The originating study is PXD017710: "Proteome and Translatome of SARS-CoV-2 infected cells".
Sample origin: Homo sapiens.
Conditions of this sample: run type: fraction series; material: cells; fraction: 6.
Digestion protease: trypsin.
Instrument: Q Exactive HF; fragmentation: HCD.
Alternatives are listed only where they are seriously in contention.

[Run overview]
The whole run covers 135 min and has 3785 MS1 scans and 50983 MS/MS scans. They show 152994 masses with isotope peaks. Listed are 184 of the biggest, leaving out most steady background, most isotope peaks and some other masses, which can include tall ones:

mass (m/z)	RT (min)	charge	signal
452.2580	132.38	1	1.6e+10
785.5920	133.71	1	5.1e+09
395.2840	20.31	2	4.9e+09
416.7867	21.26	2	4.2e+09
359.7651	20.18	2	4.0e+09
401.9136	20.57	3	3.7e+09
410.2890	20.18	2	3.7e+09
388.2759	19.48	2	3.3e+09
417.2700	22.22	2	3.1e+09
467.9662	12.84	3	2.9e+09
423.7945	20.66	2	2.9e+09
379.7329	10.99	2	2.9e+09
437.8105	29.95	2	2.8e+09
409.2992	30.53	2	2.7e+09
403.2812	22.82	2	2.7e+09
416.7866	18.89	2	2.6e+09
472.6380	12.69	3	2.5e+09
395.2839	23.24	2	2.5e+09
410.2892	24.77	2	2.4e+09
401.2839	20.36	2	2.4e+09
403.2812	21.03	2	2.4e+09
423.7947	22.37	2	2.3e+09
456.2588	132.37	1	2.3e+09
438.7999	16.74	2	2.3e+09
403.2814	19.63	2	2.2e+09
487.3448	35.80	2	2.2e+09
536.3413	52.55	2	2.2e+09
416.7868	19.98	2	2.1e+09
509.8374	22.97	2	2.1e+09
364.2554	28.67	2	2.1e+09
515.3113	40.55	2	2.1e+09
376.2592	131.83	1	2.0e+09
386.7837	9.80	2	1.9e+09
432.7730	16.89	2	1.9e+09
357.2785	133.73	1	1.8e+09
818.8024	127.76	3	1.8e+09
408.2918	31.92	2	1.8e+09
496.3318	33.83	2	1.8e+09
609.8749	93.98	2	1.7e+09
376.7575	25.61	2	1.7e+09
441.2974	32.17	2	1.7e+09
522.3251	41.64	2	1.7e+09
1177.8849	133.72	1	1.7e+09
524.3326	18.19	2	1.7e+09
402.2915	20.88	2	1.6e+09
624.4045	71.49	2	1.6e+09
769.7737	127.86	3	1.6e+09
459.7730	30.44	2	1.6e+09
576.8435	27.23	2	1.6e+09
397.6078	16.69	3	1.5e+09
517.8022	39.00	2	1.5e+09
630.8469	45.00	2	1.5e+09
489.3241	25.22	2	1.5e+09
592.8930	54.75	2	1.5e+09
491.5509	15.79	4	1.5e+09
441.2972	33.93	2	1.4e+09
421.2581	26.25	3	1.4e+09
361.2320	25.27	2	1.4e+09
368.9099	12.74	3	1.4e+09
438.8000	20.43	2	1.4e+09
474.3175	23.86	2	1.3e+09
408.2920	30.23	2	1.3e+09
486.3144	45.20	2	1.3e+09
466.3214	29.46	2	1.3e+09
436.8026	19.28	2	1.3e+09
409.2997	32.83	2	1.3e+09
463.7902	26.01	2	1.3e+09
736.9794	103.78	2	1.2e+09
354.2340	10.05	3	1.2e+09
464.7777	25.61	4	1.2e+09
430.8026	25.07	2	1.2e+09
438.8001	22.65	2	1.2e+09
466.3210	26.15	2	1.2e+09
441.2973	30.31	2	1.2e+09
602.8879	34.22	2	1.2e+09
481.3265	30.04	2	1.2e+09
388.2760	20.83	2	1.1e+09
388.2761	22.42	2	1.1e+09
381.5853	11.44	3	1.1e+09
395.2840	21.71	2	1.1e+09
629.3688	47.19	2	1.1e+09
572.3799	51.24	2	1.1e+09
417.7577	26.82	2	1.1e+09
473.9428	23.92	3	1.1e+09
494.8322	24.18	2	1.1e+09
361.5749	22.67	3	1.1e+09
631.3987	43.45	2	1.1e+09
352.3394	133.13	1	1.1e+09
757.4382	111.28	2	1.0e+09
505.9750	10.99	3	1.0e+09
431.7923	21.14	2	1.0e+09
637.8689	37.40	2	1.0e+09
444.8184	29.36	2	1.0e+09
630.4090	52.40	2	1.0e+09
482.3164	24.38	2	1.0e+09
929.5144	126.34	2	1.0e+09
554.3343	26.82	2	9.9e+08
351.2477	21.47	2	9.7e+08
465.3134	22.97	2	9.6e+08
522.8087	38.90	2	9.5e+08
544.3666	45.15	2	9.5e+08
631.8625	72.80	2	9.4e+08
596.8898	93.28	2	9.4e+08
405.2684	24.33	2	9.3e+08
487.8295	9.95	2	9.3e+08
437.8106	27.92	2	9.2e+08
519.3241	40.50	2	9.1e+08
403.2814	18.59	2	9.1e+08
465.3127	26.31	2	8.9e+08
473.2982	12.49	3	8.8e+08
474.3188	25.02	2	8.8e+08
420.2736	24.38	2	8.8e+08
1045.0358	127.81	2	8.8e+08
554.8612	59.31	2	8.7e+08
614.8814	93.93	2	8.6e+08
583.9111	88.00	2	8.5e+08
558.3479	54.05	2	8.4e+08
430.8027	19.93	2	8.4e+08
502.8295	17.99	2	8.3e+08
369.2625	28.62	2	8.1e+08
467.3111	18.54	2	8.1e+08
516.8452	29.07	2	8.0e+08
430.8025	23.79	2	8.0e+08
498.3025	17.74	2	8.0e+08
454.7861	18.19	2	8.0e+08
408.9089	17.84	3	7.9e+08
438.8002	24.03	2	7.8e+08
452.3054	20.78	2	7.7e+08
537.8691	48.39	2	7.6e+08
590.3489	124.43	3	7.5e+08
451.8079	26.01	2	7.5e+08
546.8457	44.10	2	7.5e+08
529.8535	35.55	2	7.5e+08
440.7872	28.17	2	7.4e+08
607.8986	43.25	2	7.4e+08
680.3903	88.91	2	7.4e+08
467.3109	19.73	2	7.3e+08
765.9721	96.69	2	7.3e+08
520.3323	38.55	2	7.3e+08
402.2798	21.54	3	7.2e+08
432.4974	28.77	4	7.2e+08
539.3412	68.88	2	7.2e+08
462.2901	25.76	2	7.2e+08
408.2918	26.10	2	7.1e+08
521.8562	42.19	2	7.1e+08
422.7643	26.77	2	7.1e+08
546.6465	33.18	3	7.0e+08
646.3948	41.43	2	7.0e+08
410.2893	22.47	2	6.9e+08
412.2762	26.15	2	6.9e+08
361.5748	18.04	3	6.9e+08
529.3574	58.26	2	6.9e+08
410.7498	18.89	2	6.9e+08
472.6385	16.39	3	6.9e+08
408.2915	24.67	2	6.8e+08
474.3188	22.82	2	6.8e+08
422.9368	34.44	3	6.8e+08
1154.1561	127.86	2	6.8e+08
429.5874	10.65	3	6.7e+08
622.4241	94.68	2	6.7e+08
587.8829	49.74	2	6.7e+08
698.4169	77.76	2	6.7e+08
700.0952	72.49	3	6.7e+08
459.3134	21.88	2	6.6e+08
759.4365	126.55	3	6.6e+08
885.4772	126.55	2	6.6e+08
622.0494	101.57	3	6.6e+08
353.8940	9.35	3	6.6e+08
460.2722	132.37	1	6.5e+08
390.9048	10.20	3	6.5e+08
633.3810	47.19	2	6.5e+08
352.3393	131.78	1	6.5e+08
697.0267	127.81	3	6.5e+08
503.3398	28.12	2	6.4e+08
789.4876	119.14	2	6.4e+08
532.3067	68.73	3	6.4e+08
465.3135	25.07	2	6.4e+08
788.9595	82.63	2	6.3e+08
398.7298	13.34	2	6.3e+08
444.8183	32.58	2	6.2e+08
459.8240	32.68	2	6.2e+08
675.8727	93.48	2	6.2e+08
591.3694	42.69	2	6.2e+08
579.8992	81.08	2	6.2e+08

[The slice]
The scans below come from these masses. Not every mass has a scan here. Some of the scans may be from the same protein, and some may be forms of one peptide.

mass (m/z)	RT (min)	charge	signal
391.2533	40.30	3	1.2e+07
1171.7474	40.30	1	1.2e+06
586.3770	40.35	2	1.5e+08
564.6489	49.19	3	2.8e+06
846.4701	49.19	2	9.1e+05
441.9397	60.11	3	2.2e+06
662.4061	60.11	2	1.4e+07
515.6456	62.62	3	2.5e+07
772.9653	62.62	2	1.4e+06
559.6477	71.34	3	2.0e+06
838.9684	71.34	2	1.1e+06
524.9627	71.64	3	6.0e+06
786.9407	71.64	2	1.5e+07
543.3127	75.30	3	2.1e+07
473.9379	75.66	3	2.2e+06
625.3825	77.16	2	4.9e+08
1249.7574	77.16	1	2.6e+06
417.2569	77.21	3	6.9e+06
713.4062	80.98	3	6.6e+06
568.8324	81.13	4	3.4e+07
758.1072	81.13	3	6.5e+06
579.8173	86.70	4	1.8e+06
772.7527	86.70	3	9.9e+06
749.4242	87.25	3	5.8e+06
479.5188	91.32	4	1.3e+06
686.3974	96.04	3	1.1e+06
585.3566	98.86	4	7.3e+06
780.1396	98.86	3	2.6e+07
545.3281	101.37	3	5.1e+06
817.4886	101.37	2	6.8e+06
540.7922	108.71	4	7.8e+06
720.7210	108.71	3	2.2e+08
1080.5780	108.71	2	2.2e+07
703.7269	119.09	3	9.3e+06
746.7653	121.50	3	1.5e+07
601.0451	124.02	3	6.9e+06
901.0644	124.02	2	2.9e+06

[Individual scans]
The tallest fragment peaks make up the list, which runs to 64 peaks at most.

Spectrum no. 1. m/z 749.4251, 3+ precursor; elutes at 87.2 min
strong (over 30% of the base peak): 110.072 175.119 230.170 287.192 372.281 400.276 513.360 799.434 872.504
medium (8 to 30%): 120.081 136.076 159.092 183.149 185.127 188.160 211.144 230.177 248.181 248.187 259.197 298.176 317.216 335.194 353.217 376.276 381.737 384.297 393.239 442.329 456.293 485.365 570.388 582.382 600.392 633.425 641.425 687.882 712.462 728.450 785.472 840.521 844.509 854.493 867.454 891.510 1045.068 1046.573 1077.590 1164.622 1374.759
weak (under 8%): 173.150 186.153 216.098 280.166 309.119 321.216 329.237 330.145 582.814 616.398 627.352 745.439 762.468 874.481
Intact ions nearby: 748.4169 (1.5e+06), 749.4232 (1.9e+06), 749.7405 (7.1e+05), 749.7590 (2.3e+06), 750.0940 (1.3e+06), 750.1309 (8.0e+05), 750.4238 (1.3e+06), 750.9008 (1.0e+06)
Annotation: immonium W 159.092; y1+ 175.119; internal PL-CO 183.149; internal PL 211.144; internal SQ 216.098; whole tag 230.170; a1+ 259.197; internal SPL-H2O 280.166; b1+ 287.192; internal SPL 298.176; y3++ 317.216; a2+ 372.281; y4++ 381.737; b2+ 400.276; a3+ 485.365; b3+ 513.360; b4-H2O+ 582.382; y7++ 582.814; b4+ 600.392; y3-NH3+ 616.398; y3+ 633.425; y9++ 687.882; b5+ 728.450; y4-NH3+ 745.439; y4+ 762.468; b6+ 785.472; a7+ 844.509; b7-H2O+ 854.493; y13++ 867.454; b7+ 872.504; y5-NH3+ 874.481; y5+ 891.510; y6+ 1077.590; y7+ 1164.622; y9+ 1374.759
Assignment: [TMT6plex]-GLLSQGSPLSWEETK[TMT6plex]R
Conf.: 99%
Other possibilities: -
From: Glutamate--cysteine ligase catalytic subunit (GCLC, P48506)

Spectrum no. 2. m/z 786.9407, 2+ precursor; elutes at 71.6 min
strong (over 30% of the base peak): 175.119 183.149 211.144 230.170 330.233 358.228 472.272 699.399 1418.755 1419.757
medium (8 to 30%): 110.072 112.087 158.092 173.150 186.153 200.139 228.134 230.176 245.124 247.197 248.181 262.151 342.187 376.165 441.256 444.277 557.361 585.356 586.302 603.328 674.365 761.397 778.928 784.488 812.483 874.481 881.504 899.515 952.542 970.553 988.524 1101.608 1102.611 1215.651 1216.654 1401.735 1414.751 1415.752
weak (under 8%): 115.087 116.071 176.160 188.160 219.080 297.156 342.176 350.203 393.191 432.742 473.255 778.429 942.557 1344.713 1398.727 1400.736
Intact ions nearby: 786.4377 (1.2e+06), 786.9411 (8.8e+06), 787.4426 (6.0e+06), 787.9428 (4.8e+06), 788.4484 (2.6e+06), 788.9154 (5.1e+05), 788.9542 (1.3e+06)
Annotation: immonium R-NH3 112.087; y1-NH3+ 158.092; y1+ 175.119; internal PI-CO 183.149; internal NI-CO 200.139; internal PI 211.144; internal MS 219.080; internal NI 228.134; whole tag 230.170; y2-NH3+ 245.124; y2+ 262.151; a1+ 330.233; internal NIN 342.176; internal PIM 342.187; b1+ 358.228; y3-NH3+ 376.165; y3+ 393.191; a2+ 444.277; b2+ 472.272; a3+ 557.361; b3+ 585.356; y5-NH3+ 586.302; y5+ 603.328; y6+ 674.365; b4+ 699.399; y7+ 761.397; precursor-NH3++ 778.429; precursor-NH3++ isotope 778.928; a5+ 784.488; b5+ 812.483; y8+ 874.481; b6-H2O+ 881.504; b6+ 899.515; a7+ 942.557; b7-H2O+ 952.542; b7+ 970.553; y9+ 988.524; y10+ 1101.608; y10+ isotope 1102.611; y11+ 1215.651; y11+ isotope 1216.654
Assignment: [TMT6plex]-QNINLSAPIMSR
Conf.: 99%
Other possibilities: -
From: DNA replication licensing factor MCM6 (MCM6, Q14566)

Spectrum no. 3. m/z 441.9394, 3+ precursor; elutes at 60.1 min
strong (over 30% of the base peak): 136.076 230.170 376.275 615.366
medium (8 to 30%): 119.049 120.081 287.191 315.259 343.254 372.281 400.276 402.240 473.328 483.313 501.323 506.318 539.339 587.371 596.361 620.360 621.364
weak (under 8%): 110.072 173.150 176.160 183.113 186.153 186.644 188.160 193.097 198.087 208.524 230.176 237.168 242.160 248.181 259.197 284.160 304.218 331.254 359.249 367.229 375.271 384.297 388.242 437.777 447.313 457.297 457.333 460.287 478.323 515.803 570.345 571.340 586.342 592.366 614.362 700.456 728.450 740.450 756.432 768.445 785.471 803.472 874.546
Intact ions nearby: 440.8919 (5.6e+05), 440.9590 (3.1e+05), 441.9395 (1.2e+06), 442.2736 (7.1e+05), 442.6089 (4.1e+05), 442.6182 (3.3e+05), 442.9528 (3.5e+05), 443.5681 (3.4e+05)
Annotation: immonium Y 136.076; whole tag 230.170; a1+ 259.197; b1+ 287.191; y1-NH3+ 359.249; a2+ 372.281; y1+ 376.275; b2+ 400.276; a3+ 473.328; b3-H2O+ 483.313; b3+ 501.323; y2+ 539.339; a4+ 587.371; y3+ 596.361; b4+ 615.366; a5+ 700.456; b5+ 728.450; b6-NH3+ 768.445; b6+ 785.471
Assignment: [TMT6plex]-GITNLGYK[TMT6plex]
Conf.: 99%
Other possibilities: -
From: Alpha-aminoadipic semialdehyde synthase, mitochondrial (AASS, Q9UDR5)

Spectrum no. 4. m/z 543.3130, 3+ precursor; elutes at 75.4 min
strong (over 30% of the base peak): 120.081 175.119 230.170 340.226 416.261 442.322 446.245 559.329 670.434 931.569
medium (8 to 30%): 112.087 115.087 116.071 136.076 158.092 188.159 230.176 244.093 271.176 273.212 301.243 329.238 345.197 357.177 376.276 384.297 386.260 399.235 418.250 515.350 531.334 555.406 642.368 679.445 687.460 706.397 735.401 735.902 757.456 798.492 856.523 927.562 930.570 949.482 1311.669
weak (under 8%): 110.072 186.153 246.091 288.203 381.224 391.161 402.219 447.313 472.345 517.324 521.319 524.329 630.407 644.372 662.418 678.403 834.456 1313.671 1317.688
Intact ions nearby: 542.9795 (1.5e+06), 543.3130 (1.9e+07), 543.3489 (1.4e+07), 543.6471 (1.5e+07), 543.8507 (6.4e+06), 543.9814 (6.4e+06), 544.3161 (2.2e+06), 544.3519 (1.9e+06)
Annotation: immonium R-NH3 112.087; immonium F 120.081; y1-NH3+ 158.092; y1+ 175.119; whole tag 230.170; internal QD 244.093; y3++ 340.226; b1+ 345.197; internal FQD 391.161; a2+ 418.250; b2+ 446.245; y2-NH3+ 515.350; a3+ 531.334; b3+ 559.329; y8++ 642.368; y3-NH3+ 662.418; a4+ 678.403; y3+ 679.445; b4+ 706.397; b5+ 834.456; b6+ 949.482
Assignment: [TMT6plex]-DTLFQDFK[TMT6plex]R
Conf.: 99%
Other possibilities: -
From: Unconventional myosin-Id (MYO1D, O94832)

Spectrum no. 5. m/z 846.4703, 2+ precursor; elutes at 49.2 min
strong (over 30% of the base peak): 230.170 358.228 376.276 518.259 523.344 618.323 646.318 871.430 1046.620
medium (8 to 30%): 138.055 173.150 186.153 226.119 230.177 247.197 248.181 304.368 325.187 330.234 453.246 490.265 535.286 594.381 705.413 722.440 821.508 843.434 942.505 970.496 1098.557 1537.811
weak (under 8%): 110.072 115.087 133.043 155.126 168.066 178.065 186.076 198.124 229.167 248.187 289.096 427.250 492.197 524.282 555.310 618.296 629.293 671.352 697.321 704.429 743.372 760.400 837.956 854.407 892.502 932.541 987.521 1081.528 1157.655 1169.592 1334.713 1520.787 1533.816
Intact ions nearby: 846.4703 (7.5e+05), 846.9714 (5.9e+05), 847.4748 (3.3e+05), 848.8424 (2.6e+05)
Annotation: immonium C(cam) 133.043; internal QP-CO 198.124; internal QP 226.119; whole tag 230.170; internal C[Carbamidomethyl]Q 289.096; internal PQV 325.187; a1+ 330.234; b1+ 358.228; y1+ 376.276; internal QPQV 453.246; a2+ 490.265; b2+ 518.259; y2+ 523.344; internal PQVQA 524.282; y3+ 594.381; a3+ 618.323; b3-NH3+ 629.293; b3+ 646.318; internal PQVQAF 671.352; y4-H2O+ 704.429; y4-NH3+ 705.413; y4+ 722.440; b4+ 743.372; y5+ 821.508; precursor-NH3++ 837.956; a5+ 843.434; b5-NH3+ 854.407; b5+ 871.430; y6-NH3+ 932.541; a6+ 942.505; b6+ 970.496; y7+ 1046.620; b7-NH3+ 1081.528; b7+ 1098.557; y8-NH3+ 1157.655; b8+ 1169.592; y9+ 1334.713
Assignment: [TMT6plex]-QC[Carbamidomethyl]QPQVQAFK[TMT6plex]
Conf.: 99%
Other possibilities: -
From: Cytochrome c oxidase assembly factor 4 homolog, mitochondrial (COA4, Q9NYJ1)

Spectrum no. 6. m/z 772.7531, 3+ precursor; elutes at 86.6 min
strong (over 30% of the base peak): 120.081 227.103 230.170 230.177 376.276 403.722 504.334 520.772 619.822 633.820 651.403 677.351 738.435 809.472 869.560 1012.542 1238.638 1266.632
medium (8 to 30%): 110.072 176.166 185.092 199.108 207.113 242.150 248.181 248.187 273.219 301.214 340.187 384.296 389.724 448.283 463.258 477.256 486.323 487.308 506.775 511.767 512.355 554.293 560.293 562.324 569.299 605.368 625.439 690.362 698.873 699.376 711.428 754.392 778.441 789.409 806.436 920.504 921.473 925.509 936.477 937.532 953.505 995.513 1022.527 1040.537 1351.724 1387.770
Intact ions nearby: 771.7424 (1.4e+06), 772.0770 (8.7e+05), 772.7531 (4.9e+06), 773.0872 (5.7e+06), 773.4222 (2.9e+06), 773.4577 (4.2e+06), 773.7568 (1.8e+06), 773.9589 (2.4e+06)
Annotation: immonium F 120.081; internal SP 185.092; internal PE-CO 199.108; internal PE 227.103; whole tag 230.170; internal LQ 242.150; internal PEL 340.187; y1+ 376.276; b5++ 403.722; b6++ 477.256; y2-H2O+ 486.323; y2-NH3+ 487.308; y2+ 504.334; b7-H2O++ 511.767; b7++ 520.772; b8-H2O++ 560.293; b8++ 569.299; b9++ 633.820; y3+ 651.403; b10++ 690.362; y4+ 738.435; b11++ 754.392; a5+ 778.441; b5-NH3+ 789.409; b5+ 806.436; y5+ 809.472; y6-NH3+ 920.504; a6+ 925.509; b6-NH3+ 936.477; y6+ 937.532; b6+ 953.505; a7+ 1012.542; b7-H2O+ 1022.527; b7+ 1040.537; a9+ 1238.638; b9+ 1266.632
Assignment: [TMT6plex]-RFGSEFSPELQASFQK[TMT6plex]
Conf.: 99%
Other possibilities: -
From: Hemoglobin fetal subunit beta (P02081, Bos taurus) (or a close relative), a common contaminant

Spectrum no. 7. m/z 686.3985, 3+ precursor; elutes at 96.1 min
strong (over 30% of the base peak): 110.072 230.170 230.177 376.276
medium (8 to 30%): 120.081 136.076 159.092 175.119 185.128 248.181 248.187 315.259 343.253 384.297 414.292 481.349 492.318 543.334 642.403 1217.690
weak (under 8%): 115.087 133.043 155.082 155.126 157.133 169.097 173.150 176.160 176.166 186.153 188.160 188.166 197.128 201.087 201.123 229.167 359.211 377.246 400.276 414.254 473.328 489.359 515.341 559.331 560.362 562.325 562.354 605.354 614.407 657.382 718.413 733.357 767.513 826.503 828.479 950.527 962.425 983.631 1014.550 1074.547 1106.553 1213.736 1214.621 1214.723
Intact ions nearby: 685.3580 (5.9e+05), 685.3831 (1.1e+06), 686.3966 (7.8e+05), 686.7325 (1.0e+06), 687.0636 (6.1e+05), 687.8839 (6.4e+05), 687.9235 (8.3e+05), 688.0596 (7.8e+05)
Annotation: immonium Y 136.076; immonium W 159.092; whole tag 230.170; a1+ 315.259; b1+ 343.253; y1+ 376.276; b2+ 414.292; y4++ 492.318; a3+ 515.341; b3+ 543.334; a4+ 614.407; b4+ 642.403; b5+ 828.479; y4+ 983.631; b7+ 1074.547
Assignment: [TMT6plex]-LAEVWMDSYK[TMT6plex]K[TMT6plex]
Conf.: 98%
Other possibilities: -
From: Polypeptide N-acetylgalactosaminyltransferase 6 (GALNT6, Q8NCL4)

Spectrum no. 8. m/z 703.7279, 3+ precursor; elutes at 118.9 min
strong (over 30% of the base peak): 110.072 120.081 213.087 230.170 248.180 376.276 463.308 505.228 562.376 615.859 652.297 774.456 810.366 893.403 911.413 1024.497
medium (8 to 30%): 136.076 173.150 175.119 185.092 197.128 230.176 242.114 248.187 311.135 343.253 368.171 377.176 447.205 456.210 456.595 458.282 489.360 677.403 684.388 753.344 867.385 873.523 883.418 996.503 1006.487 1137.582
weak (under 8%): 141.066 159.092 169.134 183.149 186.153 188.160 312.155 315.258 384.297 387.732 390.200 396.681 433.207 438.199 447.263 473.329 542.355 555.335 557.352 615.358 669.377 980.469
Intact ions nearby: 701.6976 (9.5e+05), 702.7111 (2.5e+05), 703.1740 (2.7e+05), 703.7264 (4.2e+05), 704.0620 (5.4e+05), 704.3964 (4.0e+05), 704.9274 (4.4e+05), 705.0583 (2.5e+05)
Annotation: immonium F 120.081; internal VP-CO 169.134; internal PD-CO 185.092; internal VP 197.128; internal PD 213.087; whole tag 230.170; internal VPD 312.155; y1+ 376.276; y5++ 387.732; b1+ 390.200; y2+ 463.308; b2+ 505.228; y3+ 562.376; b3+ 652.297; y4+ 677.403; b4+ 753.344; y5+ 774.456; b5+ 810.366; y6+ 873.523; a6+ 883.418; b6-H2O+ 893.403; b6+ 911.413; a7+ 996.503; b7-H2O+ 1006.487; b7+ 1024.497; b8+ 1137.582
Assignment: [TMT6plex]-C[Carbamidomethyl]DFTGTLIVVPDVSK[TMT6plex]
Conf.: 99%
Other possibilities: -
From: DNA replication licensing factor MCM6 (MCM6, Q14566)

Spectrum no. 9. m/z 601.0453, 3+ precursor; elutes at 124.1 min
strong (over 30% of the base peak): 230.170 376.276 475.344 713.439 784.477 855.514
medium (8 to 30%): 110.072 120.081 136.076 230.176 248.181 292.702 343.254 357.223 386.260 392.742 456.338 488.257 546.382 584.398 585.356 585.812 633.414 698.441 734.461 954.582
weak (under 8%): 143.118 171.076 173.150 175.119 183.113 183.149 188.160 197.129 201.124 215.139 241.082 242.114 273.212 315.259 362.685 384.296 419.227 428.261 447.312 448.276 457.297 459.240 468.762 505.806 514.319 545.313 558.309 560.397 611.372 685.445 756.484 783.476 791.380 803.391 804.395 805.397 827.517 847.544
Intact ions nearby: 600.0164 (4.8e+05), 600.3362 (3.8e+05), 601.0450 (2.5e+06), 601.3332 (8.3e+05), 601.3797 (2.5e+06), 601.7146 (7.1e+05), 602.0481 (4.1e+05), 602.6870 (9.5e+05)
Annotation: internal LT-H2O 197.129; internal LT 215.139; whole tag 230.170; a1+ 315.259; b1+ 343.254; y1+ 376.276; b2+ 456.338; y2+ 475.344; y3+ 546.382; b3+ 584.398; y4+ 633.414; a4+ 685.445; b4+ 713.439; y5+ 734.461; a5+ 756.484; b5+ 784.477; a6+ 827.517; y6+ 847.544; b6+ 855.514; b7+ 954.582
Assignment: [TMT6plex]-LIQEAAVLTSAVK[TMT6plex]
Conf.: 99%
Other possibilities: -
From: Metastasis-associated in colon cancer protein 1 (MACC1, Q6ZN28)

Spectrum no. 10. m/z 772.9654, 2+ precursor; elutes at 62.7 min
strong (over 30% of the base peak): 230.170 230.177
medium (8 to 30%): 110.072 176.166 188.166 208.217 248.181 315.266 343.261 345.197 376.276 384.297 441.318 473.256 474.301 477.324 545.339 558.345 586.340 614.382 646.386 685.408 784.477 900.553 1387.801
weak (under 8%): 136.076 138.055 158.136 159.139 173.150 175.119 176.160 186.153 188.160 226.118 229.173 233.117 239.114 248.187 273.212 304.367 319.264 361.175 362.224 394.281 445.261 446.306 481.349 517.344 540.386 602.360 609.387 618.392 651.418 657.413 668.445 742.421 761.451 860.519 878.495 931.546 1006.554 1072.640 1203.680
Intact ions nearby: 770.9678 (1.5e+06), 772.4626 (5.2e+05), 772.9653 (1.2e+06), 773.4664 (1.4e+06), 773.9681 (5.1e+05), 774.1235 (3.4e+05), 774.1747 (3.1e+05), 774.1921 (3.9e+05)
Annotation: immonium H 110.072; whole tag 230.170; b1+ 345.197; y1+ 376.276; a2+ 445.261; b2+ 473.256; y2+ 477.324; a3+ 558.345; b3+ 586.340; y3+ 614.382; a4+ 657.413; b4+ 685.408; y4+ 761.451; b5+ 784.477; y5+ 860.519; b6+ 931.546
Assignment: [TMT6plex]-DQLVVFHTK[TMT6plex]
Conf.: 99%
Other possibilities: -
From: Unconventional myosin-Id (MYO1D, O94832)

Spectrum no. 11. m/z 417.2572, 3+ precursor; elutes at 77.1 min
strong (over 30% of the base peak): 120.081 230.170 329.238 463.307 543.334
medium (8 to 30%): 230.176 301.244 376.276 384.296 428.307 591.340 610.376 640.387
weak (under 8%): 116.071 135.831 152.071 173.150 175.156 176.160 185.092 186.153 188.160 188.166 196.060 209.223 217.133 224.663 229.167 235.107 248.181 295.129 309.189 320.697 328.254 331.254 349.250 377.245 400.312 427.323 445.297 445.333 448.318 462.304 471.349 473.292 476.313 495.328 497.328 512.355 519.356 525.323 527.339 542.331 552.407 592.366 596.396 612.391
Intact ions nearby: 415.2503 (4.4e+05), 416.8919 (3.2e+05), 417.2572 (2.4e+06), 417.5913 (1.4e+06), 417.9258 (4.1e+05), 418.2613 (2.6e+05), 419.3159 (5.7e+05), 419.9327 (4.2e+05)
Annotation: immonium F 120.081; whole tag 230.170; internal FS 235.107; a1+ 301.244; b1+ 329.238; y1+ 376.276; a2+ 400.312; b2+ 428.307; y2-H2O+ 445.297; y2+ 463.307; b3-H2O+ 525.323; b3+ 543.334; y3-H2O+ 592.366; y3+ 610.376; a4+ 612.391; b4+ 640.387
Assignment: [TMT6plex]-VVDPFSK[TMT6plex]
Conf.: 99%
Other possibilities: -
From: Small ribosomal subunit protein eS1 (RPS3A, P61247)

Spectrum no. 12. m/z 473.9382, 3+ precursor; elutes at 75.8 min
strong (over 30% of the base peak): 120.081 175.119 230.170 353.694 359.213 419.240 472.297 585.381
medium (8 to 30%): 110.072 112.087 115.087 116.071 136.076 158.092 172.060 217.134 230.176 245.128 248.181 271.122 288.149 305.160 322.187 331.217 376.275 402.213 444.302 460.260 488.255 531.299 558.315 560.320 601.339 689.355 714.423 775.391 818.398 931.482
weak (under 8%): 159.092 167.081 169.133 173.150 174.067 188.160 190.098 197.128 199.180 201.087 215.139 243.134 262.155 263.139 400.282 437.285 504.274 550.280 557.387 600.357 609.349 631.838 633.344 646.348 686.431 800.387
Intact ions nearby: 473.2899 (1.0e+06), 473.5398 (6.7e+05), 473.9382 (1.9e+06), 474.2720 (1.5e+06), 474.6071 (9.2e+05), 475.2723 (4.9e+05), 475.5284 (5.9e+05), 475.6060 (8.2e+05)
Annotation: immonium R-NH3 112.087; immonium F 120.081; y1-NH3+ 158.092; y1+ 175.119; internal LE-CO 215.139; internal PF-CO 217.134; whole tag 230.170; internal LE 243.134; internal PF 245.128; internal MR 288.149; y2-NH3+ 305.160; y2+ 322.187; a1+ 331.217; y5++ 353.694; b1+ 359.213; y3-NH3+ 402.213; y3+ 419.240; a2+ 444.302; b2+ 472.297; y8++ 531.299; a3+ 557.387; y4-NH3+ 558.315; b3+ 585.381; a4+ 686.431; y5-NH3+ 689.355; b4+ 714.423; y6-NH3+ 818.398; y7-NH3+ 931.482
Assignment: [TMT6plex]-ELLEMRPFR
Conf.: 99%
Other possibilities: -
From: Actin-related protein 5 (ACTR5, Q9H9F9)

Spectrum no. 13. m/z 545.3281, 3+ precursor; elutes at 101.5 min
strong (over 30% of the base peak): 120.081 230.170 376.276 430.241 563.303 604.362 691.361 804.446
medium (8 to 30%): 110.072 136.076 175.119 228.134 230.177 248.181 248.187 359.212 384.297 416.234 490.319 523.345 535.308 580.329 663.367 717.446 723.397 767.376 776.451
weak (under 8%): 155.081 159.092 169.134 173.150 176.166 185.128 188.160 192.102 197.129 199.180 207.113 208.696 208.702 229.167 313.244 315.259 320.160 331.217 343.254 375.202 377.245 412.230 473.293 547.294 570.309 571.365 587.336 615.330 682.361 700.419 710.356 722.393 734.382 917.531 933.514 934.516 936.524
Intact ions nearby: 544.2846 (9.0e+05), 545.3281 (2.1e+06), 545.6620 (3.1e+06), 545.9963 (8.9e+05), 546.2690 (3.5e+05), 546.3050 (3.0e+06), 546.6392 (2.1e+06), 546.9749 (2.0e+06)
Annotation: immonium F 120.081; internal LN 228.134; whole tag 230.170; a1+ 331.217; b1+ 359.212; y1+ 376.276; b2+ 416.234; y2-NH3+ 473.293; y2+ 490.319; a3+ 535.308; b3+ 563.303; y3-NH3+ 587.336; y3+ 604.362; a4+ 663.367; b4+ 691.361; y4-NH3+ 700.419; y4+ 717.446; a5+ 776.451; b5+ 804.446; b6+ 917.531
Assignment: [TMT6plex]-EGFQLLLNNK[TMT6plex]
Conf.: 99%
Other possibilities: -
From: Regulator of microtubule dynamics protein 3 (RMDN3, Q96TC7)

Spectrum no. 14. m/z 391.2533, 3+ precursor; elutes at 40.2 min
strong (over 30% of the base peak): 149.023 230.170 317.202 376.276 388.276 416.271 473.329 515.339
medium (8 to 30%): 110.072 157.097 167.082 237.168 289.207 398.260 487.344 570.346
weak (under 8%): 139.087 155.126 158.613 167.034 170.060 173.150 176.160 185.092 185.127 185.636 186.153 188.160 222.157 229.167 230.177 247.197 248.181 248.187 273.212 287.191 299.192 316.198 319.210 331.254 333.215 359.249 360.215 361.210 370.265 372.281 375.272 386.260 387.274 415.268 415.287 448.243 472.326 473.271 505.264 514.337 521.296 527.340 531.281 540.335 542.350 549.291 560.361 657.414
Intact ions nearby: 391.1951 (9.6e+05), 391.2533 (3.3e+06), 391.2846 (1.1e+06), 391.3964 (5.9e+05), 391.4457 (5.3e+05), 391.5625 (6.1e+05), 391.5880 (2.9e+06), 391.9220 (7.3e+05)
Annotation: whole tag 230.170; y2++ 237.168; y1-NH3+ 359.249; y1+ 376.276; y2+ 473.329; a3+ 487.344; b3+ 515.339; y3-H2O+ 542.350; y3+ 560.361; y4+ 657.414
Assignment: [TMT6plex]-TLAPSPK[TMT6plex]
Conf.: 90%
Other possibilities: -
From: Mitotic checkpoint serine/threonine-protein kinase BUB1 (BUB1, O43683)

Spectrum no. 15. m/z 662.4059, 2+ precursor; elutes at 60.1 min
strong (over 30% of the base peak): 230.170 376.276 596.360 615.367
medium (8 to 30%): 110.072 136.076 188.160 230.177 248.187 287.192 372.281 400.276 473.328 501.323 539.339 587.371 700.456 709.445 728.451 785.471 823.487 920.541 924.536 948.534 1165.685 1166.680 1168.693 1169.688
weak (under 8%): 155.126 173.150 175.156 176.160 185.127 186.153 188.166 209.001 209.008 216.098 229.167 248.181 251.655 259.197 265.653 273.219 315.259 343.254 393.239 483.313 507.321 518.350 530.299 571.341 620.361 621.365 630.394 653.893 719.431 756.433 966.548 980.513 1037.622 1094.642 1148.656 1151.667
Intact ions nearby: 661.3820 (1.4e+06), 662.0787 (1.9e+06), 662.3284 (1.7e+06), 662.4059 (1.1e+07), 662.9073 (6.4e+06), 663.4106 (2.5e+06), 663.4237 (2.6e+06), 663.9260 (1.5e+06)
The same neutral mass as scan 3, at another charge and at about the same time. Shared peaks include that scan's b2+, b3+, b4+, b5+, b6+, y1+, y2+ and y3+.
Annotation: immonium Y 136.076; internal TN 216.098; whole tag 230.170; a1+ 259.197; b1+ 287.192; a2+ 372.281; y1+ 376.276; b2+ 400.276; a3+ 473.328; b3-H2O+ 483.313; b3+ 501.323; y2+ 539.339; a4+ 587.371; y3+ 596.360; b4+ 615.367; precursor-NH3++ 653.893; a5+ 700.456; y4+ 709.445; b5+ 728.451; b6+ 785.471; y5+ 823.487; a7+ 920.541; y6+ 924.536; b7+ 948.534; y7+ 1037.622
Assignment: [TMT6plex]-GITNLGYK[TMT6plex]
Conf.: 99%
Other possibilities: -
From: Alpha-aminoadipic semialdehyde synthase, mitochondrial (AASS, Q9UDR5)

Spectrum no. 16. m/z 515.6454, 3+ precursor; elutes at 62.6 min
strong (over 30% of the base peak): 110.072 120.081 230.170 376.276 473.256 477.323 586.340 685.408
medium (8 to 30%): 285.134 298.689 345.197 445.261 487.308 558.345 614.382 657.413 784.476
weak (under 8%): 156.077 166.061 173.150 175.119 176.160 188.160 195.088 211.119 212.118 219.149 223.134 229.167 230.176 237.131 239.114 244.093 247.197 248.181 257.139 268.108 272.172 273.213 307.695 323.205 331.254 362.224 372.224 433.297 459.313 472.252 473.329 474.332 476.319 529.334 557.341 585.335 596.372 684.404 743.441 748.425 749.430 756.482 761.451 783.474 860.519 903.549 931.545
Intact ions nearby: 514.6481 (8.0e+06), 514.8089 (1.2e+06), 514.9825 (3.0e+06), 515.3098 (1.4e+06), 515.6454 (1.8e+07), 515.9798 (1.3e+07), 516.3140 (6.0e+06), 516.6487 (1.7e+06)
Same neutral mass as scan 10, in a different charge state and at about the same time. Shared peaks include scan 10's b4+, b5+, b6+, y1+, y2+, y3+, y4+ and y5+.
Annotation: immonium H 110.072; immonium F 120.081; internal HT-CO 211.119; whole tag 230.170; internal HT 239.114; internal FH-CO 257.139; internal FH 285.134; y3-H2O++ 298.689; y3++ 307.695; b1+ 345.197; y4-H2O++ 372.224; y1+ 376.276; a2+ 445.261; y2-H2O+ 459.313; b2+ 473.256; y2+ 477.323; a3+ 558.345; b8++ 585.335; b3+ 586.340; y3-H2O+ 596.372; y3+ 614.382; a4+ 657.413; b4+ 685.408; y4-H2O+ 743.441; a5+ 756.482; y4+ 761.451; b5+ 784.476; y5+ 860.519; a6+ 903.549; b6+ 931.545
Assignment: [TMT6plex]-DQLVVFHTK[TMT6plex]
Conf.: 99%
Other possibilities: -
From: Unconventional myosin-Id (MYO1D, O94832)

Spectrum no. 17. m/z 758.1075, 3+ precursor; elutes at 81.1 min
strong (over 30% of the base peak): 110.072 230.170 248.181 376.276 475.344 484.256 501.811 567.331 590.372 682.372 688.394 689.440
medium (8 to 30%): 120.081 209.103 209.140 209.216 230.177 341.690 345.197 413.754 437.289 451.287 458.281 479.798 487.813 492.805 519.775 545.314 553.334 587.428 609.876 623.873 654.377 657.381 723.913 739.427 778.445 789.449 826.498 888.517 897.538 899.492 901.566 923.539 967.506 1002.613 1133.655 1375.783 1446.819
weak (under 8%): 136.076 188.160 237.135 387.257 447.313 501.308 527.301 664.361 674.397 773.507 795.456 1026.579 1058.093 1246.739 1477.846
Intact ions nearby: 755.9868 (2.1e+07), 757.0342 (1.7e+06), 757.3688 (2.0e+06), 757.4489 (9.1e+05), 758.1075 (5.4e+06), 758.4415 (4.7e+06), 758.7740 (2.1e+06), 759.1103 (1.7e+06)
Annotation: immonium H 110.072; internal AH 209.103; internal HV-CO 209.140; whole tag 230.170; internal HV 237.135; y1+ 376.276; b2++ 387.257; y5++ 413.754; b3++ 451.287; y2+ 475.344; b4-H2O++ 492.805; b4++ 501.811; b5++ 567.331; b1+ 587.428; y3+ 590.372; b6++ 623.873; b7++ 688.394; y4+ 689.440; b8++ 723.913; b2+ 773.507; y5+ 826.498; y6+ 897.538; b11++ 899.492; b3+ 901.566; b4+ 1002.613; y7+ 1026.579; b5+ 1133.655; b6+ 1246.739; b7+ 1375.783; b8+ 1446.819
Assignment: [TMT6plex]-K[TMT6plex]WQTMIEAHVDVK[TMT6plex]
Conf.: 99%
Other possibilities: -
From: Small ribosomal subunit protein eS1 (RPS3A, P61247)

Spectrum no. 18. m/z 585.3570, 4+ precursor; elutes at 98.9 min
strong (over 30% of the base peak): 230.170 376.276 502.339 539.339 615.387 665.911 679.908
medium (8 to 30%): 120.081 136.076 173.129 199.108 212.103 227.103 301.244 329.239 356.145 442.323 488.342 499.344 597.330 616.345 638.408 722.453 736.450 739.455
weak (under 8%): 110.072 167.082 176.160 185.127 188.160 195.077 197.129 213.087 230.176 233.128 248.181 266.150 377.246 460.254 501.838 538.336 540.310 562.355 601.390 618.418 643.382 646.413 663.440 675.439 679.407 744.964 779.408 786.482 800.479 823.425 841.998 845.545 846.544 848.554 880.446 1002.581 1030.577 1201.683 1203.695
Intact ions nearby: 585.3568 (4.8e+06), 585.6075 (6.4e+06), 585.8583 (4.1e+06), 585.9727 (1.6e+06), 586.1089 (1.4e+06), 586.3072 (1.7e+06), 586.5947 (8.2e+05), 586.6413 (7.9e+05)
Annotation: immonium F 120.081; immonium Y 136.076; internal PE-CO 199.108; internal PE 227.103; whole tag 230.170; a1+ 301.244; b1+ 329.239; internal PEE 356.145; y1+ 376.276; b2+ 442.323; b3+ 499.344; b5++ 502.339; y2+ 539.339; internal GFK[TMT6plex] 562.355; b7++ 615.387; a4+ 618.418; y3+ 638.408; b4+ 646.413; internal IGFK[TMT6plex] 675.439; b8++ 679.908; b9++ 736.450; y4+ 739.455; b10++ 800.479; b11-H2O++ 841.998
Assignment: [TMT6plex]-VIGFK[TMT6plex]PEEIQTVYK[TMT6plex]
Conf.: 99%
Other possibilities: -
From: Unconventional myosin-Id (MYO1D, O94832)

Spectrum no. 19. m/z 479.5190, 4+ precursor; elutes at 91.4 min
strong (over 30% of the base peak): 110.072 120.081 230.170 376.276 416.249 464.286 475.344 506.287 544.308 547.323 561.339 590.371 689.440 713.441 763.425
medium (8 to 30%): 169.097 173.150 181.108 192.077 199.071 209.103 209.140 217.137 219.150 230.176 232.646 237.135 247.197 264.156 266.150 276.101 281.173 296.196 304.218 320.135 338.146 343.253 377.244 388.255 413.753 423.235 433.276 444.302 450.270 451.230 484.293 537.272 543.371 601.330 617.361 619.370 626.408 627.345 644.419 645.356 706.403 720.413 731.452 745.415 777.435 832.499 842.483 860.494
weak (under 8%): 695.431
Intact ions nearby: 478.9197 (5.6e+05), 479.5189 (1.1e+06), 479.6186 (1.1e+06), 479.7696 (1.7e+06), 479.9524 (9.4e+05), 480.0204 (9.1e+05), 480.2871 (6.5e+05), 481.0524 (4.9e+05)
Relative to scan 17, the neutral mass is about 357.25 Da lighter. Recurring here: that scan's y1+, y2+, y3+, y4+ and y5++. Shifted by that mass: that scan's b2+ to 416.249 (b1+ here), b3+ to 544.308 (b2+ here), b4+ to 645.356 (b3+ here).
Annotation: immonium H 110.072; whole tag 230.170; internal EAH-H2O 320.135; internal EAH 338.146; y1+ 376.276; a1+ 388.255; y5++ 413.753; b1+ 416.249; internal IEAH 451.230; y2+ 475.344; b2+ 544.308; y3+ 590.371; a3+ 617.361; b3-H2O+ 627.345; b3+ 645.356; y4+ 689.440
Assignment: [TMT6plex]-WQTMIEAHVDVK[TMT6plex]
Conf.: 99%
Other possibilities: -
From: Small ribosomal subunit protein eS1 (RPS3A, P61247)

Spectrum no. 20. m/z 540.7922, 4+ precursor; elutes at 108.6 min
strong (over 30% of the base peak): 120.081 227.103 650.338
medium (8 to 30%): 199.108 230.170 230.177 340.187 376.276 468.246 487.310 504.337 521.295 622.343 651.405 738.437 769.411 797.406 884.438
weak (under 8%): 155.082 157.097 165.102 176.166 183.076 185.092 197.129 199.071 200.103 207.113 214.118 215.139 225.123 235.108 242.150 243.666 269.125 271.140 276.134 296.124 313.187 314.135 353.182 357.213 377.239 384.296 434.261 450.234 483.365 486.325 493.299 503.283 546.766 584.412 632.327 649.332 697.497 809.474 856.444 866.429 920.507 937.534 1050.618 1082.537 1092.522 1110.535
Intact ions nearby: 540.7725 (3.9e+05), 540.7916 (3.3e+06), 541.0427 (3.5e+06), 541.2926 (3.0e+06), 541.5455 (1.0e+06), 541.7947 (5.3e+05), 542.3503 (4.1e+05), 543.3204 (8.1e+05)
Compared with scan 6, the neutral mass is about 156.10 Da lighter. The peaks in common include scan 6's y1+, y2+, y3+, y4+, y5+ and y6+. Shifted by that mass: scan 6's b5+ to 650.338 (b4+ here), b6+ to 797.406 (b5+ here), b7+ to 884.438 (b6+ here), b9+ to 1110.535 (b8+ here).
Annotation: immonium F 120.081; internal SP-CO 157.097; internal SP 185.092; internal PE-CO 199.108; internal QA 200.103; internal FS-CO 207.113; internal PE 227.103; whole tag 230.170; internal FS 235.108; internal LQ 242.150; internal FQ 276.134; internal SPE-H2O 296.124; internal LQA 313.187; internal SPE 314.135; internal PEL 340.187; y1+ 376.276; b1+ 377.239; b2+ 434.261; internal PELQ 468.246; y2-H2O+ 486.325; y2-NH3+ 487.310; a3+ 493.299; b3-H2O+ 503.283; y2+ 504.337; b3+ 521.295; a4+ 622.343; b4-H2O+ 632.327; b4+ 650.338; y3+ 651.405; y4+ 738.437; a5+ 769.411; b5+ 797.406; y5+ 809.474; a6+ 856.444; b6-H2O+ 866.429; b6+ 884.438; y6-NH3+ 920.507; y6+ 937.534; y7+ 1050.618; a8+ 1082.537; b8-H2O+ 1092.522; b8+ 1110.535
Assignment: [TMT6plex]-FGSEFSPELQASFQK[TMT6plex]
Conf.: 99%
Other possibilities: -
From: Hemoglobin fetal subunit beta (P02081, Bos taurus) (or a close relative), a common contaminant

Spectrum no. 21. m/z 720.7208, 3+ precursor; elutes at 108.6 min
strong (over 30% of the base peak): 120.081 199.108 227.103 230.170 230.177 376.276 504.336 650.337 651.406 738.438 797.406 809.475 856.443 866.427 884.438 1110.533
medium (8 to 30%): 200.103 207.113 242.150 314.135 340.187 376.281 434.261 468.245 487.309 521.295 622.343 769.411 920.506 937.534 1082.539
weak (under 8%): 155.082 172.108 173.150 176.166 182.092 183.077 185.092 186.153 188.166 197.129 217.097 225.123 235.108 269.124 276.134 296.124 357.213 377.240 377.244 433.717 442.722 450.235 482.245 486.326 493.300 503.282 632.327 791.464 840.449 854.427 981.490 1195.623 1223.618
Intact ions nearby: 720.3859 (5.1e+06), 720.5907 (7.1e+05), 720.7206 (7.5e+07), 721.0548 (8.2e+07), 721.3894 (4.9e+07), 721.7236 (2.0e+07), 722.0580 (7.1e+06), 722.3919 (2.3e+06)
Same neutral mass as scan 20, at another charge and at about the same time. Shared peaks include that scan's b6+, b8+, y1+, y2+, y3+, y4+, y5+ and y6+.
Annotation: immonium F 120.081; internal QA-CO 172.108; internal SP 185.092; internal PE-CO 199.108; internal QA 200.103; internal FS-CO 207.113; internal FS-H2O 217.097; internal PE 227.103; whole tag 230.170; internal FS 235.108; internal LQ 242.150; internal FQ 276.134; internal SPE-H2O 296.124; internal SPE 314.135; internal PEL 340.187; y1+ 376.276; b1+ 377.240; b2+ 434.261; internal PELQ 468.245; y2-H2O+ 486.326; y2-NH3+ 487.309; a3+ 493.300; b3-H2O+ 503.282; y2+ 504.336; b3+ 521.295; a4+ 622.343; b4-H2O+ 632.327; b4+ 650.337; y3+ 651.406; y4+ 738.438; a5+ 769.411; y5-H2O+ 791.464; b5+ 797.406; y5+ 809.475; a6+ 856.443; b6-H2O+ 866.427; b6+ 884.438; y6-NH3+ 920.506; y6+ 937.534; b7+ 981.490; a8+ 1082.539; b8+ 1110.533; a9+ 1195.623; b9+ 1223.618
Assignment: [TMT6plex]-FGSEFSPELQASFQK[TMT6plex]
Conf.: 99%
Other possibilities: -
From: Hemoglobin fetal subunit beta (P02081, Bos taurus) (or a close relative), a common contaminant

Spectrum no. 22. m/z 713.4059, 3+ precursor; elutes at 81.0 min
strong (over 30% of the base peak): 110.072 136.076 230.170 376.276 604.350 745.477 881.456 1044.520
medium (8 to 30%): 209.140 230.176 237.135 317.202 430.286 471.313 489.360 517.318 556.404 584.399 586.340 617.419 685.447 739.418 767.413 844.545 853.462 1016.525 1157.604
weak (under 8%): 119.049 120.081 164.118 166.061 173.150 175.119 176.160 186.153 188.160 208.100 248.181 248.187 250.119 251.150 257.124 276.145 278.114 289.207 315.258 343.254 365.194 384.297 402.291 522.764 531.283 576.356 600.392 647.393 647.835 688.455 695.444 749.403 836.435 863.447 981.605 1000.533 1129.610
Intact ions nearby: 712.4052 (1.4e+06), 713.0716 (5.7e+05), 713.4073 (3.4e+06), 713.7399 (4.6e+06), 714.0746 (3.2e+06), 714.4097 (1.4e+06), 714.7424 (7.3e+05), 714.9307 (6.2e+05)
Annotation: immonium H 110.072; immonium Y 136.076; internal HV-CO 209.140; whole tag 230.170; internal HV 237.135; internal YN-CO 250.119; internal IH 251.150; internal GAQ 257.124; internal YN 278.114; a1+ 289.207; b1+ 317.202; internal HVGA 365.194; y1+ 376.276; a2+ 402.291; b2+ 430.286; y2+ 489.360; b3+ 517.318; a4+ 576.356; b4-H2O+ 586.340; y3-NH3+ 600.392; b4+ 604.350; y3+ 617.419; b9++ 647.835; y4+ 688.455; a5+ 739.418; y5+ 745.477; b5-H2O+ 749.403; b5+ 767.413; y6+ 844.545; a6+ 853.462; b6-H2O+ 863.447; b6+ 881.456; y7+ 981.605; a7+ 1016.525; b7+ 1044.520; a8+ 1129.610; b8+ 1157.604
Assignment: [TMT6plex]-SLSSYNYIHVGAQLK[TMT6plex]
Conf.: 99%
Other possibilities: -
From: Unconventional myosin-Id (MYO1D, O94832)

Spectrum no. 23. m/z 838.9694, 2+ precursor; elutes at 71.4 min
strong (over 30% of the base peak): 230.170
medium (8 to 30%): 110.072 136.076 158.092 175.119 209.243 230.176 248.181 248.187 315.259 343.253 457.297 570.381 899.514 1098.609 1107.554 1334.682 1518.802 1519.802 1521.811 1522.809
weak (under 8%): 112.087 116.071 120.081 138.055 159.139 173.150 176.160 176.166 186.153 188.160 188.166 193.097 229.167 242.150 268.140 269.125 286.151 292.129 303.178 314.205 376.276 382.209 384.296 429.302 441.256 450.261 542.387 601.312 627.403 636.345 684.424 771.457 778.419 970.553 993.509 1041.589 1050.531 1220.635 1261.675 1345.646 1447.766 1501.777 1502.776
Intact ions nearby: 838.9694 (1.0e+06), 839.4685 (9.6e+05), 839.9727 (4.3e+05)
Annotation: immonium R-NH3 112.087; immonium Y 136.076; y1-NH3+ 158.092; y1+ 175.119; whole tag 230.170; internal LQ 242.150; y2-NH3+ 286.151; internal AGY 292.129; y2+ 303.178; a1+ 315.259; b1+ 343.253; a2+ 429.302; b2+ 457.297; a3+ 542.387; b3+ 570.381; b4+ 627.403; y5+ 636.345; b5+ 684.424; b6+ 771.457; y7+ 778.419; b7+ 899.514; b8+ 970.553; y9+ 993.509; b9+ 1041.589; y10+ 1050.531; b10+ 1098.609; y11+ 1107.554; y12+ 1220.635; b11+ 1261.675; y13+ 1334.682
Assignment: [TMT6plex]-INLGGSQAAGYLQR
Conf.: 99%
Other possibilities: -
From: Actin-related protein 5 (ACTR5, Q9H9F9)

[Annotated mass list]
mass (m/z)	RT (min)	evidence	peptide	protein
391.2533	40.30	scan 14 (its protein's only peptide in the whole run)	[TMT6plex]-TLAPSPK[TMT6plex]	BUB1 (rests on one peptide)
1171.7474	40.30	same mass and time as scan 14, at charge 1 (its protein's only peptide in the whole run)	[TMT6plex]-TLAPSPK[TMT6plex]	BUB1 (rests on one peptide)
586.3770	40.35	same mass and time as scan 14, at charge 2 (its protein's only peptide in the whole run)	[TMT6plex]-TLAPSPK[TMT6plex]	BUB1 (rests on one peptide)
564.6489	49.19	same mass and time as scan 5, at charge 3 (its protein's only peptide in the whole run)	[TMT6plex]-QC[Carbamidomethyl]QPQVQAFK[TMT6plex]	COA4 (rests on one peptide)
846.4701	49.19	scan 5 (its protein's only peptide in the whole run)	[TMT6plex]-QC[Carbamidomethyl]QPQVQAFK[TMT6plex]	COA4 (rests on one peptide)
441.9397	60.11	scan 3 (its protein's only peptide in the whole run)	[TMT6plex]-GITNLGYK[TMT6plex]	AASS (rests on one peptide)
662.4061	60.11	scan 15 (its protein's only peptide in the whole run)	[TMT6plex]-GITNLGYK[TMT6plex]	AASS (rests on one peptide)
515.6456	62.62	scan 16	[TMT6plex]-DQLVVFHTK[TMT6plex]	MYO1D
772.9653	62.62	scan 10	[TMT6plex]-DQLVVFHTK[TMT6plex]	MYO1D
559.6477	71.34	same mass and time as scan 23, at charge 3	[TMT6plex]-INLGGSQAAGYLQR	ACTR5
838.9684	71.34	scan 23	[TMT6plex]-INLGGSQAAGYLQR	ACTR5
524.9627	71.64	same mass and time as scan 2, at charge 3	[TMT6plex]-QNINLSAPIMSR	MCM6
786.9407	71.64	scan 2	[TMT6plex]-QNINLSAPIMSR	MCM6
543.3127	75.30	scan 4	[TMT6plex]-DTLFQDFK[TMT6plex]R	MYO1D
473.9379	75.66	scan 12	[TMT6plex]-ELLEMRPFR	ACTR5
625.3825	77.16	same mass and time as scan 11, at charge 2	[TMT6plex]-VVDPFSK[TMT6plex]	RPS3A
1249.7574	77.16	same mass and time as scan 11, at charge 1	[TMT6plex]-VVDPFSK[TMT6plex]	RPS3A
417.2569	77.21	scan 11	[TMT6plex]-VVDPFSK[TMT6plex]	RPS3A
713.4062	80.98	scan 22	[TMT6plex]-SLSSYNYIHVGAQLK[TMT6plex]	MYO1D
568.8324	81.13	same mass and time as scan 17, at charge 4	[TMT6plex]-K[TMT6plex]WQTMIEAHVDVK[TMT6plex]	RPS3A
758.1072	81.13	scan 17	[TMT6plex]-K[TMT6plex]WQTMIEAHVDVK[TMT6plex]	RPS3A
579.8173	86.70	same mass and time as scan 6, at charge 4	[TMT6plex]-RFGSEFSPELQASFQK[TMT6plex]	Hemoglobin fetal subunit beta (P02081) of Bos taurus (or a close relative), a contaminant
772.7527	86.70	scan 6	[TMT6plex]-RFGSEFSPELQASFQK[TMT6plex]	Hemoglobin fetal subunit beta (P02081) of Bos taurus (or a close relative), a contaminant
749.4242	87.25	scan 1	[TMT6plex]-GLLSQGSPLSWEETK[TMT6plex]R	GCLC
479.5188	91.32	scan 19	[TMT6plex]-WQTMIEAHVDVK[TMT6plex]	RPS3A
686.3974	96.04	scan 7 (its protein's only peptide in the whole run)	[TMT6plex]-LAEVWMDSYK[TMT6plex]K[TMT6plex]	GALNT6 (rests on one peptide)
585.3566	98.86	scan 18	[TMT6plex]-VIGFK[TMT6plex]PEEIQTVYK[TMT6plex]	MYO1D
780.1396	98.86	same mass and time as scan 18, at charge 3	[TMT6plex]-VIGFK[TMT6plex]PEEIQTVYK[TMT6plex]	MYO1D
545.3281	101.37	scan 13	[TMT6plex]-EGFQLLLNNK[TMT6plex]	RMDN3
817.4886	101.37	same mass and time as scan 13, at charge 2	[TMT6plex]-EGFQLLLNNK[TMT6plex]	RMDN3
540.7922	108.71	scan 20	[TMT6plex]-FGSEFSPELQASFQK[TMT6plex]	Hemoglobin fetal subunit beta (P02081) of Bos taurus (or a close relative), a contaminant
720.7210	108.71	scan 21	[TMT6plex]-FGSEFSPELQASFQK[TMT6plex]	Hemoglobin fetal subunit beta (P02081) of Bos taurus (or a close relative), a contaminant
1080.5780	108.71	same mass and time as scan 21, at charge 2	[TMT6plex]-FGSEFSPELQASFQK[TMT6plex]	Hemoglobin fetal subunit beta (P02081) of Bos taurus (or a close relative), a contaminant
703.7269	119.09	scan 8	[TMT6plex]-C[Carbamidomethyl]DFTGTLIVVPDVSK[TMT6plex]	MCM6
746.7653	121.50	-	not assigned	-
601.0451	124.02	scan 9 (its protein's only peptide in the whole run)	[TMT6plex]-LIQEAAVLTSAVK[TMT6plex]	MACC1 (rests on one peptide)
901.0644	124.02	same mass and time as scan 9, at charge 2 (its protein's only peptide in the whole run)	[TMT6plex]-LIQEAAVLTSAVK[TMT6plex]	MACC1 (rests on one peptide)

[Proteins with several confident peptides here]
- Scans 2 and 8: 2 peptides of DNA replication licensing factor MCM6 (MCM6, Q14566). These scans cover residues 242-256 and 518-529 of its 821 residues.
- Scans 4, 10, 16, 18 and 22: 4 peptides of Unconventional myosin-Id (MYO1D, O94832). These scans cover residues 224-238, 256-269, 525-533 and 914-922 of its 1006 residues.
- Scans 6, 20 and 21: 2 peptides of Hemoglobin fetal subunit beta (P02081, Bos taurus), a common contaminant. These scans cover residues 116-131 of its 145 residues.
- Scans 11, 17 and 19: 3 peptides of Small ribosomal subunit protein eS1 (RPS3A, P61247). These scans cover residues 21-27 and 116-128 of its 264 residues.
- Scans 12 and 23: 2 peptides of Actin-related protein 5 (ACTR5, Q9H9F9). These scans cover residues 211-224 and 510-518 of its 607 residues.